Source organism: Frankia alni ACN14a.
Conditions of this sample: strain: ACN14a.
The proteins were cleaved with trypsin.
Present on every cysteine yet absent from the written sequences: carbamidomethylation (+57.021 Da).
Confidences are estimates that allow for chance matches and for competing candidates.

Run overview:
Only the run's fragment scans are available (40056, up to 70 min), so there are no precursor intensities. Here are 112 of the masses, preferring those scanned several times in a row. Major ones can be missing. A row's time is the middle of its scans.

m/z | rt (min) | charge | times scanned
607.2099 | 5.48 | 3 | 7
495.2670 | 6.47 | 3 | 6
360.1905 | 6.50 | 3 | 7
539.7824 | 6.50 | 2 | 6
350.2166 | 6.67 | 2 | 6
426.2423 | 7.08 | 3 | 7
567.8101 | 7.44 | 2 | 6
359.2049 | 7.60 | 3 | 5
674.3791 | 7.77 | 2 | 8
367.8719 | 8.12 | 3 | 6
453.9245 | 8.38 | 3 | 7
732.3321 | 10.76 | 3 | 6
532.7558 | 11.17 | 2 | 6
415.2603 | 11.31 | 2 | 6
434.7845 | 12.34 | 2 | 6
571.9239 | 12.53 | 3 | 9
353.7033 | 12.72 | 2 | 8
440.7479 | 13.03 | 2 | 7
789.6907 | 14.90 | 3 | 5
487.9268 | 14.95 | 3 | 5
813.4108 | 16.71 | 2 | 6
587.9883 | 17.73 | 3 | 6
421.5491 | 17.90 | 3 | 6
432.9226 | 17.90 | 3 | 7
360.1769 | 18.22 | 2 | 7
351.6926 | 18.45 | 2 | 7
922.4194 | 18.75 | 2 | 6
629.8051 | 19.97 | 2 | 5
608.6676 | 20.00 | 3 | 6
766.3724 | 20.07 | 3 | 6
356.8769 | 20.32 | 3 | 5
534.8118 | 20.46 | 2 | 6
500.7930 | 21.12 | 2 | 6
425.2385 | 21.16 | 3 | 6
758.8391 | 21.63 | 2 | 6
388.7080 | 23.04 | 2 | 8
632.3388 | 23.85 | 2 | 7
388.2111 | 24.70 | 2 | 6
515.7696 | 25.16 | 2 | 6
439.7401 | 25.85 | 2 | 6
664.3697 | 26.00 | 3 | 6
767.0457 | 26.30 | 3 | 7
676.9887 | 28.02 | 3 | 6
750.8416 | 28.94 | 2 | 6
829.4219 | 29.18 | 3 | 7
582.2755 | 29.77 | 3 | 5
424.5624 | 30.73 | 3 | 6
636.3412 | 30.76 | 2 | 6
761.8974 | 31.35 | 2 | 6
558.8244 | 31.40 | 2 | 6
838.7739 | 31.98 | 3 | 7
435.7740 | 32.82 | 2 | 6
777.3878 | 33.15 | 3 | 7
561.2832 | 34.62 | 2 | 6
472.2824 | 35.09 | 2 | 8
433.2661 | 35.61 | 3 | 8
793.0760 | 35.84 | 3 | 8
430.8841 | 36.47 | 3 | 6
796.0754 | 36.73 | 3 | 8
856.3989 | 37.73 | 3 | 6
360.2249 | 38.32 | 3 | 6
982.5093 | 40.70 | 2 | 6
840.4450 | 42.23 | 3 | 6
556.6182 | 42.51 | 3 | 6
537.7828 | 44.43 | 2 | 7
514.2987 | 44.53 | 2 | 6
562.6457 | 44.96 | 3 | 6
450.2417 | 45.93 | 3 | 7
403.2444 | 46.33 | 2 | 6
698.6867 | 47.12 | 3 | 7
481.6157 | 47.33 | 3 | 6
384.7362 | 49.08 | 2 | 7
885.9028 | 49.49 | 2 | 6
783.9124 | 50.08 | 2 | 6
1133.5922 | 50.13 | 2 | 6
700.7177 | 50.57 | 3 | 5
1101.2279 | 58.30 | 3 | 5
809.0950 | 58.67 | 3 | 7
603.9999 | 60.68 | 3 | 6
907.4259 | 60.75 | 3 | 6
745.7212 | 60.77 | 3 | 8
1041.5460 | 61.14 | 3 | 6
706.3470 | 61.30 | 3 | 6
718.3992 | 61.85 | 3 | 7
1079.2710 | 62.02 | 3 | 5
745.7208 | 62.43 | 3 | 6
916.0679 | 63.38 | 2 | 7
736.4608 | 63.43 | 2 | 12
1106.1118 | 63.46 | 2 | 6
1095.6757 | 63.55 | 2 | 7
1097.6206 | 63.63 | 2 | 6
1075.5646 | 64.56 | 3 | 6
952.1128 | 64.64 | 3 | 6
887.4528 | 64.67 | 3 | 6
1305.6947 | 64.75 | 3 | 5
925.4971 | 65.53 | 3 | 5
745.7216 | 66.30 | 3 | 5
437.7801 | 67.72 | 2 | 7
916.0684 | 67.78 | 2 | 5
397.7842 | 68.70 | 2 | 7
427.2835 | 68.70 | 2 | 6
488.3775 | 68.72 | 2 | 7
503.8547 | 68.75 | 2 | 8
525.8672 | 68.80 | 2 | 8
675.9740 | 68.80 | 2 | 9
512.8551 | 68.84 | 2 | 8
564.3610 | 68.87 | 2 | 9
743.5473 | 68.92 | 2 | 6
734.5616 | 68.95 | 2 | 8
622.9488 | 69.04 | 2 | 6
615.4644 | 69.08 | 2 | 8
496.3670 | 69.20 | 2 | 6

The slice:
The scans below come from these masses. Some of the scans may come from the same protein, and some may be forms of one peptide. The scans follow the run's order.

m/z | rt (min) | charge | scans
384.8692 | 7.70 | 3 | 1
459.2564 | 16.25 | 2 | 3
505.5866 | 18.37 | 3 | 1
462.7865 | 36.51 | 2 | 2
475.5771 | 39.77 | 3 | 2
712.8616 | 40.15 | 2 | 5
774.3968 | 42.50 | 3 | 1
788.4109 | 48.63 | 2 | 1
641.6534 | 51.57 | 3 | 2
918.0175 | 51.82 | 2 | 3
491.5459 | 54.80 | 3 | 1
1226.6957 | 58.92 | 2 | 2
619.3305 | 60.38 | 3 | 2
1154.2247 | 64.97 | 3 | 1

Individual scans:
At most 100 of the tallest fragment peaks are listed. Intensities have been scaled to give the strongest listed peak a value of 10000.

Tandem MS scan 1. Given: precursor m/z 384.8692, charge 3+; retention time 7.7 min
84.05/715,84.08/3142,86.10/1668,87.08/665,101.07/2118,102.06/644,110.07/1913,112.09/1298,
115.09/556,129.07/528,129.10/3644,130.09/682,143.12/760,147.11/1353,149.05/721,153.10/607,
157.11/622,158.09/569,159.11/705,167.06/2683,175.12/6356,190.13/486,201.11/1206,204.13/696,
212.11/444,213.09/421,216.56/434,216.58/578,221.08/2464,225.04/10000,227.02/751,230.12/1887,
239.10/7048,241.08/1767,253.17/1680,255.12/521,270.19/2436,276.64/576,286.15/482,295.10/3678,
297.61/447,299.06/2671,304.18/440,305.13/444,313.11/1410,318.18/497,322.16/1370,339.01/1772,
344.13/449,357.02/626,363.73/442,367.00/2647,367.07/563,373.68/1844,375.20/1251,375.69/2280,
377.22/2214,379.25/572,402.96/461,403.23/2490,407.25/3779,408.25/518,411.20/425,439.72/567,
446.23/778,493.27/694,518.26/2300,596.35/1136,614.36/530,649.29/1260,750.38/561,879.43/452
Rank 1: IRHPMDAGQK
Assignment confidence: 99%
Peak labels: imm(Q-NH3) 84.05, imm(K-NH3) 84.08, imm(L/I) 86.10, imm(Q) 101.07, imm(H) 110.07, imm(R-NH3) 112.09, y1-H2O 129.10, y1-NH3 130.09, y1 147.11, b3++ 204.13, b2-NH3 253.17, b2 270.19, b5++ 318.18, int PMD 344.13, y7++ 373.68, b6++ 375.69, a3 379.25, y4 403.23, b3 407.25, b7++ 411.20, b8++ 439.72, y5 518.26, y6 649.29, b6 750.38

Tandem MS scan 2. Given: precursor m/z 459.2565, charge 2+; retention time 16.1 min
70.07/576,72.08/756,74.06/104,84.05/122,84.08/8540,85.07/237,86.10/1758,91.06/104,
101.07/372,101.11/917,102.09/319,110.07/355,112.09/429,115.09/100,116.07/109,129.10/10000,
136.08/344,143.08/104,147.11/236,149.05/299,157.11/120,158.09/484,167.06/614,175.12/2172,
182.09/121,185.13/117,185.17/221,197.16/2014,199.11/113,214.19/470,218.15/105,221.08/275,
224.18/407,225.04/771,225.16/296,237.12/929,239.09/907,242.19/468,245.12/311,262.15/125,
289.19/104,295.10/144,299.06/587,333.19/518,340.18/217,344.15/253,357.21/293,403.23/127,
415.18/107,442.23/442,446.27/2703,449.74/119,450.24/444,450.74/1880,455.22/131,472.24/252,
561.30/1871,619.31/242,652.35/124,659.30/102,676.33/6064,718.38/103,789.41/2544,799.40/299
Rank 1: KIDDLASR
Assignment confidence: 99%
Peak labels: imm(K-NH3) 84.08, imm(L/I) 86.10, a1 101.11, imm(R-NH3) 112.09, y1-H2O 157.11, y1-NH3 158.09, y1 175.12, int LA 185.13, a2 214.19, b2-H2O 224.18, b2-NH3 225.16, b2 242.19, y2-NH3 245.12, y2 262.15, y3 333.19, b3-NH3 340.18, int IDD 344.15, b3 357.21, y4 446.27, prec-NH3++ 450.74, b4-NH3 455.22, b4 472.24, y5 561.30, y6-NH3 659.30, y6 676.33, y7 789.41

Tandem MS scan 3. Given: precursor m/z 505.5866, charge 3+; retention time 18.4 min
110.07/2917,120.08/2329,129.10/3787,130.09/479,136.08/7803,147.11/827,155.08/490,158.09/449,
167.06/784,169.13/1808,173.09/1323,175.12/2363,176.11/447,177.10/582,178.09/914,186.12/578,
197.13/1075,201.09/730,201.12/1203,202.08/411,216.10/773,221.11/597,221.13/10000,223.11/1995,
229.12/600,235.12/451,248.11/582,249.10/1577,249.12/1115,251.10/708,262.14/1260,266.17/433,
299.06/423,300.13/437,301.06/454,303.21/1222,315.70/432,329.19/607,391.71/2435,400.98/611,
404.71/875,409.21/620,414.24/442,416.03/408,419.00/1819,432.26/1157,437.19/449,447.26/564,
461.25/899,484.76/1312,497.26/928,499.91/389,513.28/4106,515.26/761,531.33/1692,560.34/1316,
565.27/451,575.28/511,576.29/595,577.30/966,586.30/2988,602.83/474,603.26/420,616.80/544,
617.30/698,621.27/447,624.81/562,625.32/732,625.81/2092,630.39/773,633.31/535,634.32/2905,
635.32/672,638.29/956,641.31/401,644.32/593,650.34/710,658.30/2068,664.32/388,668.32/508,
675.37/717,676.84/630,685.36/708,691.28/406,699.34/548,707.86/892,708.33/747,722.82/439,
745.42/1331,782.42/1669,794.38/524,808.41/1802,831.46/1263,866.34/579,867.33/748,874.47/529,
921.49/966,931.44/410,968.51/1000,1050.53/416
Rank 1: QHVGESMDVVEKR at M+1
Assignment confidence: 99%
Peak labels: imm(H) 110.07, y1-NH3 158.09, y1 175.12, b2-H2O 248.11, b2-NH3 249.10, y4++ 266.17, y2 303.21, y5++ 315.70, y3 432.26, y4 531.33, y10++ 575.28, b6-NH3 621.27, y11++ 624.81, y5 630.39, b6 638.29, y6 745.42, b8-H2O 866.34, b8-NH3 867.33

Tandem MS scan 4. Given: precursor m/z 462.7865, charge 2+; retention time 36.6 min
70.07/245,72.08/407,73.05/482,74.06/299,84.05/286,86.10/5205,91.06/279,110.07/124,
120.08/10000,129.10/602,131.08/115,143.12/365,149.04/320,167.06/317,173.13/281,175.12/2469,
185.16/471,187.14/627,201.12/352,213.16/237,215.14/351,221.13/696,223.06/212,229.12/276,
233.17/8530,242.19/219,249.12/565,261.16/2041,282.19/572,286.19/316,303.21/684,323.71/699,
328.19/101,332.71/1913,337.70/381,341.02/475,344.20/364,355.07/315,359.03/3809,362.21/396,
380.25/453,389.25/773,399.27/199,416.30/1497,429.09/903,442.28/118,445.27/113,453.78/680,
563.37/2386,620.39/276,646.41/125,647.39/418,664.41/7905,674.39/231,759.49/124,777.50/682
Rank 1: FLTFIKR
Assignment confidence: 99%
Peak labels: imm(T) 74.06, imm(L/I) 86.10, imm(F) 120.08, y1 175.12, int LT-CO 187.14, int LT 215.14, int TF-CO 221.13, a2 233.17, int IK 242.19, int TF 249.12, b2 261.16, y4++ 282.19, y2-NH3 286.19, y2 303.21, y5-H2O++ 323.71, y5++ 332.71, b3-H2O 344.20, b3 362.21, y6-H2O++ 380.25, y6++ 389.25, y3-NH3 399.27, y3 416.30, prec-H2O++ 453.78, y4 563.37, y5-H2O 646.41, y5-NH3 647.39, y5 664.41, y6-H2O 759.49, y6 777.50

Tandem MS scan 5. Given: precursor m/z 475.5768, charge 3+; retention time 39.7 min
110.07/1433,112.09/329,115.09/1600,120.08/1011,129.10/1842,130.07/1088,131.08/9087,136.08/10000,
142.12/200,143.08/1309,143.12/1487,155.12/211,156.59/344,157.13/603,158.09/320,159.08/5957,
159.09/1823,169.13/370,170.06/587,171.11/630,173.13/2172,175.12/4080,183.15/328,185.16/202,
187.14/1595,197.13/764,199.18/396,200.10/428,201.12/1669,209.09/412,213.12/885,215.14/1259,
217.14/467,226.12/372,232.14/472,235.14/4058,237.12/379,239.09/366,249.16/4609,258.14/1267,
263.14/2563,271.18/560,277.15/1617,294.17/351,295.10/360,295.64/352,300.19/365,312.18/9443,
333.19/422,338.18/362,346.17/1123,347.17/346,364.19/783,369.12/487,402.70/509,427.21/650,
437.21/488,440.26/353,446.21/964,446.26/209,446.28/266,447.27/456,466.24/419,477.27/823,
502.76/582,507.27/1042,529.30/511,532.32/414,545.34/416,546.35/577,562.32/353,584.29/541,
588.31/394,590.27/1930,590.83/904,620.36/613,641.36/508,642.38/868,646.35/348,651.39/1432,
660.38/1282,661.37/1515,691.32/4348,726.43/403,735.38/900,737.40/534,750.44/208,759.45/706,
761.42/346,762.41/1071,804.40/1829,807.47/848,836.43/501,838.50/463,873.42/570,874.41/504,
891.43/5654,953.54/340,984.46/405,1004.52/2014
Rank 1: SAVYLSLTYDHR
Assignment confidence: 99%
Peak labels: imm(H) 110.07, imm(R-NH3) 112.09, a2 131.08, imm(Y) 136.08, int AV-CO 143.12, y2++ 156.59, y1-NH3 158.09, b2 159.08, int AV 171.11, int LS-CO 173.13, y1 175.12, int LT-CO 187.14, int LT-H2O 197.13, int LS 201.12, int LT 215.14, int VY-CO 235.14, int YL-CO 249.16, b3 258.14, int VY 263.14, int YL 277.15, y2-H2O 294.17, y4++ 295.64, y2 312.18, int YLS 364.19, y6++ 402.70, y3 427.21, y7-H2O++ 437.21, y7++ 446.21, int YLSL 477.27, y8++ 502.76, y9++ 584.29, y4 590.27, y5 691.32, y6 804.40, y7-H2O 873.42, y7-NH3 874.41, y7 891.43, y8 1004.52
Probably co-isolated: AATGGLGHVQMILR, charge 3, m/z 475.26; its peaks: b2 143.08, y4 532.32, y5 660.38, y6 759.45, y8 953.54

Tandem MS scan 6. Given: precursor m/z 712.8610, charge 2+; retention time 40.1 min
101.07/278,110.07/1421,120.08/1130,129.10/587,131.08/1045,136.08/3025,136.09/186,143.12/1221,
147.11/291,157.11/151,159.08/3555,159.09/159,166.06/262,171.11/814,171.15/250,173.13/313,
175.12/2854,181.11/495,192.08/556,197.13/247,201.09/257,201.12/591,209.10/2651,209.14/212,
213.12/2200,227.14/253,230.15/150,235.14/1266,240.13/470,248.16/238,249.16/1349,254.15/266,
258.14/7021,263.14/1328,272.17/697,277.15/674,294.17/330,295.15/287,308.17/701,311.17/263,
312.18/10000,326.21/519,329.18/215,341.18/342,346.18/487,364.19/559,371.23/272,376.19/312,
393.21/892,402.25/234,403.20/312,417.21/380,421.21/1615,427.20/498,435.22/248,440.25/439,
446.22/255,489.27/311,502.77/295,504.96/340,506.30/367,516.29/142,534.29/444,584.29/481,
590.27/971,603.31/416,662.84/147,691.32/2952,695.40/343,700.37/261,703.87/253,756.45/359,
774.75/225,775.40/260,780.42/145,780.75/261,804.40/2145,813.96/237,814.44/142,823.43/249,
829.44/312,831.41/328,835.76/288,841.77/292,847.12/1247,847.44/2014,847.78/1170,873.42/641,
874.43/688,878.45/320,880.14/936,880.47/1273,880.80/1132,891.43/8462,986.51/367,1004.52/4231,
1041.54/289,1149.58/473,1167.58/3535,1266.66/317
The same neutral mass as scan 5, in a different charge state and at about the same time. Shared peaks include that scan's y4, y5, y6, y7, y7++, y8, y8++ and y9++.
Rank 1: SAVYLSLTYDHR
Assignment confidence: 99%
Peak labels: imm(H) 110.07, a2 131.08, imm(Y) 136.08, int AV-CO 143.12, y1-H2O 157.11, b2 159.08, int AV 171.11, int LS-CO 173.13, y1 175.12, int LS 201.12, a3 230.15, int VY-CO 235.14, b3-H2O 240.13, int YL-CO 249.16, b3 258.14, int VY 263.14, int YL 277.15, y2-H2O 294.17, y2-NH3 295.15, y2 312.18, int YLS-H2O 346.18, int YLS 364.19, a4 393.21, b4-H2O 403.20, b4 421.21, y3 427.20, y7++ 446.22, y8++ 502.77, a5 506.30, b5-H2O 516.29, b5 534.29, y9++ 584.29, y4 590.27, b6-H2O 603.31, y5 691.32, y6 804.40, y7-H2O 873.42, y7-H2O iso1 874.43, y7 891.43, y8-H2O 986.51, y8 1004.52, y9-H2O 1149.58, y9 1167.58, y10 1266.66

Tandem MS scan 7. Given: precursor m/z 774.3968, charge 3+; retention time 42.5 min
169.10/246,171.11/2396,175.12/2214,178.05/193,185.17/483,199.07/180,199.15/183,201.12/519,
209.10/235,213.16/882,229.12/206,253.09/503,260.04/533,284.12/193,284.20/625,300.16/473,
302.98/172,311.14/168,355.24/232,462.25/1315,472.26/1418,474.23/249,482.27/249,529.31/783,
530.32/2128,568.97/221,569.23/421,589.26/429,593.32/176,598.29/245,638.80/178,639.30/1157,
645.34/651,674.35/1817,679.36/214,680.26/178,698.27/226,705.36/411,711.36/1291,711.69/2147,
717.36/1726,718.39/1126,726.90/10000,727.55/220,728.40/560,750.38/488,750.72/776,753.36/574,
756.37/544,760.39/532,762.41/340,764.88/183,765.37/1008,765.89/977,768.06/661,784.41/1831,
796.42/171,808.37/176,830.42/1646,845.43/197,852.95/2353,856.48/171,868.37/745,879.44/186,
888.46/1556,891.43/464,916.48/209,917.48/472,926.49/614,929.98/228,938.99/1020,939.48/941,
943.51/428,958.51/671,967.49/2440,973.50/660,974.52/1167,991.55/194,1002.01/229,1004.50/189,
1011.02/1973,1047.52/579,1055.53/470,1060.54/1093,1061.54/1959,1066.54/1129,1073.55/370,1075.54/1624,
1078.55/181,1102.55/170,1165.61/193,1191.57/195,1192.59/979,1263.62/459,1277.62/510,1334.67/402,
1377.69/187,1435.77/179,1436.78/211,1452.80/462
Rank 1: AVESGTAHDPAVLEPLRDTWR at M+1
Assignment confidence: 99%
Peak labels: int PA 169.10, b2 171.11, y1 175.12, int VL-CO 185.17, int VE-CO 201.12, int AH 209.10, int VL 213.16, int VE 229.12, int HD 253.09, int DPA 284.12, int AVL 284.20, b3 300.16, y3 462.25, y7++ 472.26, y9++ 593.32, b7-H2O 598.29, y18+++ 674.35, y19+++ 717.36, y12-NH3++ 718.39, y12++ 726.90, b8 753.36, prec-H2O+++ 768.06, y13++ 784.41, y14++ 852.95, b9 868.37, y15++ 888.46, y7-NH3 926.49, b18++ 929.98, y16++ 938.99, y7 943.51, y17++ 967.49, y18-H2O++ 1002.01, y18++ 1011.02, y8-NH3 1055.53, y19-H2O++ 1066.54, b20++ 1073.55, y19++ 1075.54, y12-NH3 1435.77, y12-NH3 iso1 1436.78, y12 1452.80

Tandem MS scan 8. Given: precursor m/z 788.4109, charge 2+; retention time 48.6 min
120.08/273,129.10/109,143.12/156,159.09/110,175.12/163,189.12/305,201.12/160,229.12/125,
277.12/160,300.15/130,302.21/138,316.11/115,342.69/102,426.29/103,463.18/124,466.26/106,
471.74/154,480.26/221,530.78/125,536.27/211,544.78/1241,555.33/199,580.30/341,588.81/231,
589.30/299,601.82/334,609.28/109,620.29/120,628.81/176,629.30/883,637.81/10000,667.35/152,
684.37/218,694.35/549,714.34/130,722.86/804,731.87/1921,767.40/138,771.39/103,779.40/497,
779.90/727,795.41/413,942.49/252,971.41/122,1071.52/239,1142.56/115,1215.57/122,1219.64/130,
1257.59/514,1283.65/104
Rank 1: RRLEEGAFEADLGL
Assignment confidence: 99%
Peak labels: imm(F) 120.08, y2 189.12, int DL-CO 201.12, int DL 229.12, int FE 277.12, int ADL 300.15, y3 302.21, int EEG 316.11, b3 426.29, int FEAD 463.18, b8-NH3++ 471.74, b8++ 480.26, b9-NH3++ 536.27, b9++ 544.78, b4 555.33, b10++ 580.30, b11-H2O++ 628.81, b11-NH3++ 629.30, b11++ 637.81, b5-NH3 667.35, b5 684.37, b12++ 694.35, b13-NH3++ 714.34, b13++ 722.86, prec-H2O++ 779.40, prec-NH3++ 779.90, b7-NH3 795.41, b8-NH3 942.49, b9-NH3 1071.52, b10-NH3 1142.56, b11-NH3 1257.59

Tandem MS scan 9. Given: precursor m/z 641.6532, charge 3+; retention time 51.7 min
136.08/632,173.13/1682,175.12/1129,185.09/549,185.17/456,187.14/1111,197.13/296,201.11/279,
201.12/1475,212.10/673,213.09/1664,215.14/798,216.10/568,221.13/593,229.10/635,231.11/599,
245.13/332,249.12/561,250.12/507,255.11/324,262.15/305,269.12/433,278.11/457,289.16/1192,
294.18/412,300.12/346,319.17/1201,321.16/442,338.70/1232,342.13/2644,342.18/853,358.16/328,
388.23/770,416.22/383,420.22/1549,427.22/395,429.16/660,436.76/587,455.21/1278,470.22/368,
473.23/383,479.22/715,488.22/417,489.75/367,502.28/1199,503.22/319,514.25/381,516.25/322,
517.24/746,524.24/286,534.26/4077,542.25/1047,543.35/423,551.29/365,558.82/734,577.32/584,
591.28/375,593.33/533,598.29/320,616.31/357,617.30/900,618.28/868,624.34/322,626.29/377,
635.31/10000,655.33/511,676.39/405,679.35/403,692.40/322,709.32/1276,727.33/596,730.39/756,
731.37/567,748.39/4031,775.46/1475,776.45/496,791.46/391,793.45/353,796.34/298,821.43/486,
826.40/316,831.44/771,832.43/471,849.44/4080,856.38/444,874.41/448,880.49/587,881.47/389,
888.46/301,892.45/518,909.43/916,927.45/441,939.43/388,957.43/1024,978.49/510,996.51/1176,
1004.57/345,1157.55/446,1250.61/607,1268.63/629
Rank 1: ISPDELGGGTFTLTNTGSR
Assignment confidence: 99%
Peak labels: a2 173.13, y1 175.12, int SP 185.09, int TL-CO 187.14, int TL-H2O 197.13, b2 201.12, int PD 213.09, int TL 215.14, int TN 216.10, int TF-CO 221.13, int TF-H2O 231.11, y2-NH3 245.13, int TF 249.12, y2 262.15, int SPD 300.12, y3 319.17, int PDE 342.13, y8-H2O++ 416.22, y4 420.22, int PDEL 455.21, y9-H2O++ 489.75, a5 514.25, y5-H2O 516.25, y5-NH3 517.24, b5-H2O 524.24, y5 534.26, b5 542.25, y6-H2O 617.30, y6-NH3 618.28, y6 635.31, b6 655.33, y7-H2O 730.39, y7-NH3 731.37, y7 748.39, b9 826.40, y8-H2O 831.44, y8 849.44, b10-H2O 909.43, b10 927.45, y9-H2O 978.49, y9 996.51, b12-H2O 1157.55, y13-H2O 1250.61, y13 1268.63

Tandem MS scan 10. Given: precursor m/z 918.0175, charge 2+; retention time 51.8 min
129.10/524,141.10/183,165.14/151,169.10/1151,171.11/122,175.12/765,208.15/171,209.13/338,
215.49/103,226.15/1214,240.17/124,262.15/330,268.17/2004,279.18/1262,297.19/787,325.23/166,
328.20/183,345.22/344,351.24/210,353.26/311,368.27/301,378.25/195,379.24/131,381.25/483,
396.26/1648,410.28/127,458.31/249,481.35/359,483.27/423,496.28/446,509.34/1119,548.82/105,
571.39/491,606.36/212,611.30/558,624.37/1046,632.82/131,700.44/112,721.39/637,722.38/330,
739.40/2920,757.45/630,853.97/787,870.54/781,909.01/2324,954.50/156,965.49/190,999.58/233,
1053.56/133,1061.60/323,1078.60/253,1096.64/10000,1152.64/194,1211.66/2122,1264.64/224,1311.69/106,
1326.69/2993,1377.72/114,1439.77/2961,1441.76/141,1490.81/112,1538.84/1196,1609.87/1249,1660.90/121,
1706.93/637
Rank 1: KPAVIDDPELGEIIAVR
Assignment confidence: 99%
Peak labels: int PA-CO 141.10, int PA 169.10, int AV 171.11, y1 175.12, b2-H2O 208.15, b2-NH3 209.13, b2 226.15, int PAV 268.17, b3-H2O 279.18, b3 297.19, y3-NH3 328.20, y3 345.22, a4 368.27, b4-H2O 378.25, int PAVI 381.25, b4 396.26, y4 458.31, a5 481.35, int PAVID 496.28, b5 509.34, y10++ 548.82, y5 571.39, b6-H2O 606.36, int PAVIDD 611.30, b6 624.37, b12++ 632.82, y6 700.44, b7-H2O 721.39, b7-NH3 722.38, b7 739.40, y7 757.45, y16++ 853.97, y8 870.54, prec-H2O++ 909.01, b9 965.49, y9 999.58, y10 1096.64, y11 1211.66, b12 1264.64, y12 1326.69, b13 1377.72, y13 1439.77, b14 1490.81, y14 1538.84, y15 1609.87, b16 1660.90, y16 1706.93

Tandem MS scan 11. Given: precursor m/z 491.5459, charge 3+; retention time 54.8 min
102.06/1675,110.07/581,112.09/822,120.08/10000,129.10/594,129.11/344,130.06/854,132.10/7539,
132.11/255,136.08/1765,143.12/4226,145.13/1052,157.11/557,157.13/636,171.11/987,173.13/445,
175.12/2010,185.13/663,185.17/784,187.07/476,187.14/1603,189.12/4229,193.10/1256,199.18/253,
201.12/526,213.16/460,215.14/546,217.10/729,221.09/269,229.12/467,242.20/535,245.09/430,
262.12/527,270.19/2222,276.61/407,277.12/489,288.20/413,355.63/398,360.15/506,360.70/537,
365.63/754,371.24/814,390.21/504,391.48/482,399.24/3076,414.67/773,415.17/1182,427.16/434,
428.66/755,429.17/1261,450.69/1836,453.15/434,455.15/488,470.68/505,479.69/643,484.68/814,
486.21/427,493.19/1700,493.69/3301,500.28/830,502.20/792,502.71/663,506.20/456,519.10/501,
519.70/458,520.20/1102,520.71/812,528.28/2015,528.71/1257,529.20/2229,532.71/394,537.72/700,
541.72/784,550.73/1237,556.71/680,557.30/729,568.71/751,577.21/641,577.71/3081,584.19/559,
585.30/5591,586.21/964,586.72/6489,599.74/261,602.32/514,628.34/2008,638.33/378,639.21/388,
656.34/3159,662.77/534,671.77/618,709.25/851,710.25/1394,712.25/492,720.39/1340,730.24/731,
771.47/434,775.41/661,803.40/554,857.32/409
Rank 1: RLEEGAFEADLGL, carrying an iron(III) ion in place of three protons (+52.911 Da) at an undetermined site
Assignment confidence: 90%
Peak labels: imm(E) 102.06, imm(R-NH3) 112.09, imm(F) 120.08, a1 129.11, y1 132.10, y2-H2O 171.11, y2 189.12, a2 242.20, b2 270.19, a3 371.24, b3 399.24, b8++ 493.19, a4 500.28, b9-H2O++ 519.70, b4 528.28, a5 557.30, b10-H2O++ 577.21, b5 585.30, a6 628.34, b6-H2O 638.33, b6 656.34, a7 775.41, b7 803.40

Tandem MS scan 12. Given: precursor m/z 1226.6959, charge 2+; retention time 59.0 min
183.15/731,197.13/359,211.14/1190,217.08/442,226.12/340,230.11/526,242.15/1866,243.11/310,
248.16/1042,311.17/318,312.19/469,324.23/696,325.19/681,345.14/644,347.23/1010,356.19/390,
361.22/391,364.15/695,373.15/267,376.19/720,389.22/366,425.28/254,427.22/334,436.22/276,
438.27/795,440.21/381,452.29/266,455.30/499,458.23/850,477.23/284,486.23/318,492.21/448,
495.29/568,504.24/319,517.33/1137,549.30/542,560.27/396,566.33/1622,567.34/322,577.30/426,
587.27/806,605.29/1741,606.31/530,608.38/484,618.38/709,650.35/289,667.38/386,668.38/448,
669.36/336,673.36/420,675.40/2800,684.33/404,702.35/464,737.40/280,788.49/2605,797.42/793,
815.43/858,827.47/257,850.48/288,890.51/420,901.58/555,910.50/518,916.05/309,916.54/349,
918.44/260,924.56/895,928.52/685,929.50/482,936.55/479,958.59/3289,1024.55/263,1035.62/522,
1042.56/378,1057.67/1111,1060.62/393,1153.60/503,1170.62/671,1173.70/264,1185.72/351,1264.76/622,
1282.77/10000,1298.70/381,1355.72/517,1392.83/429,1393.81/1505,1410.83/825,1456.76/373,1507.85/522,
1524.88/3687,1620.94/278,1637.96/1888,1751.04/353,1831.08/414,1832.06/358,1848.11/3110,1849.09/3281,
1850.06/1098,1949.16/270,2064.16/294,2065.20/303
Rank 1: GALFDTPIINQPQVGILGTGIVTK
Assignment confidence: 99%
Peak labels: int PI-CO 183.15, int PI 211.14, int DT 217.08, int QP 226.12, b3 242.15, int NQ 243.11, y2 248.16, int TPI 312.19, int PII 324.23, int PQV 325.19, y3 347.23, int INQ 356.19, a4 361.22, int FDT 364.15, int LFD 376.19, b4 389.22, int TPII 425.28, int DTPI 427.22, int PIIN 438.27, int PQVGI 495.29, b5 504.24, y5 517.33, int PIINQ 566.33, a6 577.30, b6 605.29, int PQVGIL 608.38, y6 618.38, y7 675.40, b7-H2O 684.33, b7 702.35, y8 788.49, b8-H2O 797.42, b8 815.43, y9 901.58, b9-H2O 910.50, y18-NH3++ 916.05, y18++ 924.56, b9 928.52, y10 958.59, b10-H2O 1024.55, b10 1042.56, y11 1057.67, b11-NH3 1153.60, b11 1170.62, y12 1185.72, y13-H2O 1264.76, y13 1282.77, y14-H2O 1392.83, y14-NH3 1393.81, y14 1410.83, y15-NH3 1507.85, y15 1524.88, y16-NH3 1620.94, y16 1637.96, y17 1751.04, y18-NH3 1831.08, y18 1848.11, y19 1949.16, y20 2064.16

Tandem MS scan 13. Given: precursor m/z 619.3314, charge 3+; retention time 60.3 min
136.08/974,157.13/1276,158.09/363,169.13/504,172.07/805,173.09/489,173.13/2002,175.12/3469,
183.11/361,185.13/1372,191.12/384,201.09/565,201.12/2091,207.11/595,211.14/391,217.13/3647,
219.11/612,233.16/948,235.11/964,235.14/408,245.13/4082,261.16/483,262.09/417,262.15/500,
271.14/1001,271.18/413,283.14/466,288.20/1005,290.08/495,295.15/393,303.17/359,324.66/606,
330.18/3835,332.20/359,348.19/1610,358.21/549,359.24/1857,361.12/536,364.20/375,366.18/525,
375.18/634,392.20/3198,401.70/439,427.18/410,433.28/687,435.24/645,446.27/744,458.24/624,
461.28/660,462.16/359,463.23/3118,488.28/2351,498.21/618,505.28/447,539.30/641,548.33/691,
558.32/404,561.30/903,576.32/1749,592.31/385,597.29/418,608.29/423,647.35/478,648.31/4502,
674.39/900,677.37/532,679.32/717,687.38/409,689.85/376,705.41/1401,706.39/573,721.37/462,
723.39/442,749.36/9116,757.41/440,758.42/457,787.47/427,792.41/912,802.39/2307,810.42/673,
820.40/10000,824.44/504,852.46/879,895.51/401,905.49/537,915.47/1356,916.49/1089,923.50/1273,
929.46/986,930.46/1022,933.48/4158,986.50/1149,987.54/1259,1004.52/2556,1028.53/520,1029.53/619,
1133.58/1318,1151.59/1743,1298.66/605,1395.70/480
Rank 1: LSFLPFFALATCEALR
Assignment confidence: 99%
Peak labels: int AL-CO 157.13, y1-NH3 158.09, int AT 173.09, a2 173.13, y1 175.12, b2-H2O 183.11, int AL 185.13, int FA-CO 191.12, int EA 201.09, b2 201.12, int SF-CO 207.11, int LP 211.14, int PF-CO 217.13, int FA 219.11, int FL-CO 233.16, int SF 235.11, int PF 245.13, int FL 261.16, int TC 262.09, y2-NH3 271.18, y2 288.20, int CE 290.08, int FF 295.15, y5++ 324.66, b3-H2O 330.18, int FAL 332.20, b3 348.19, int FLP 358.21, y3 359.24, int CEA 361.12, y6-H2O++ 366.18, y6++ 375.18, int PFF 392.20, y7-H2O++ 401.70, y8-H2O++ 458.24, int ATCE 462.16, int PFFA 463.23, y4 488.28, int FLPF 505.28, b5 558.32, int PFFAL 576.32, int PFFALA 647.35, y5 648.31, b6-H2O 687.38, y12-NH3++ 689.85, y6 749.36, y7-H2O 802.39, y7 820.40, b7 852.46, a8 895.51, b8-H2O 905.49, y8-H2O 915.47, b8 923.50, y8 933.48, y9-H2O 986.50, y9 1004.52, y10-H2O 1133.58, y10 1151.59, y11 1298.66, y12 1395.70

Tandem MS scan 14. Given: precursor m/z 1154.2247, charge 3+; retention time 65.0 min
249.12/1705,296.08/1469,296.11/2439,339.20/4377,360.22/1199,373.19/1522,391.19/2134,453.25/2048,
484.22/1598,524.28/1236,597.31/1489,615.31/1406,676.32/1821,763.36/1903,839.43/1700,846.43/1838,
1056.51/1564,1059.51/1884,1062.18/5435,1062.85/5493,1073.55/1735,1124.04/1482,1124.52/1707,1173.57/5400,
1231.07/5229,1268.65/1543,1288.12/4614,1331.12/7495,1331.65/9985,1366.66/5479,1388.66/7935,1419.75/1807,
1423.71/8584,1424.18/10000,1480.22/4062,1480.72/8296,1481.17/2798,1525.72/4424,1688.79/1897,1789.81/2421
Rank 1: EFPQLNASLDVEAGTVTYHGEENLGIAVDSER
Assignment confidence: 99%
Peak labels: a2 249.12, int PQL 339.20, y3-H2O 373.19, y3 391.19, int PQLN 453.25, b4-H2O 484.22, int PQLNA 524.28, b5-H2O 597.31, b5 615.31, y6 676.32, y14++ 763.36, y8 846.43, b20-H2O++ 1056.51, y20++ 1059.51, y30+++ 1062.18, y10 1073.55, y21++ 1124.04, y22++ 1173.57, y23++ 1231.07, y25++ 1331.12, y12 1331.65, y26++ 1366.66, y13 1388.66, y28++ 1480.22, y28++ iso1 1480.72, y14 1525.72, y15 1688.79, y16 1789.81

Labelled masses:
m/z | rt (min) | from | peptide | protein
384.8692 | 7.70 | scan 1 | IRHPMDAGQK | cobO
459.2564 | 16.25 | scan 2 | KIDDLASR | sucB
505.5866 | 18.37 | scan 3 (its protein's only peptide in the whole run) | QHVGESMDVVEKR at M+1 | HTH gntR-type domain-containing protein (Q0RC02) (rests on one peptide)
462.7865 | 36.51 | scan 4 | FLTFIKR | sucB
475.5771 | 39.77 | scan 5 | SAVYLSLTYDHR | sucB
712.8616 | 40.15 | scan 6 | SAVYLSLTYDHR | sucB
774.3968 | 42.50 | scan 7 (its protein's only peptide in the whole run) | AVESGTAHDPAVLEPLRDTWR at M+1 | HTH gntR-type domain-containing protein (Q0RC02) (rests on one peptide)
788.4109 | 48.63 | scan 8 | RRLEEGAFEADLGL | sucB
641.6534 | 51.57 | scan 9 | ISPDELGGGTFTLTNTGSR | sucB
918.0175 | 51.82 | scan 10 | KPAVIDDPELGEIIAVR | sucB
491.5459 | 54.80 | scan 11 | RLEEGAFEADLGL with an iron(III) ion in place of three protons (+52.911 Da) (unlocalised) | sucB
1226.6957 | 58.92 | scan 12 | GALFDTPIINQPQVGILGTGIVTK | sucB
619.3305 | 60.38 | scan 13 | LSFLPFFALATCEALR | sucB
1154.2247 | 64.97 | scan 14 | EFPQLNASLDVEAGTVTYHGEENLGIAVDSER | sucB

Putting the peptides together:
- Scans 2, 4, 5, 6, 8, 9, 10, 11, 12, 13 and 14: 10 peptides of Dihydrolipoamide acetyltransferase component of pyruvate dehydrogenase complex (sucB, Q0RFF3). These scans cover residues 320-367, 388-395, 401-472 and 482-501 of its 501 residues.
- Scans 3 and 7: 2 peptides of HTH gntR-type domain-containing protein (FRAAL6405, Q0RC02). These scans cover residues 103-123 and 209-221 of its 241 residues.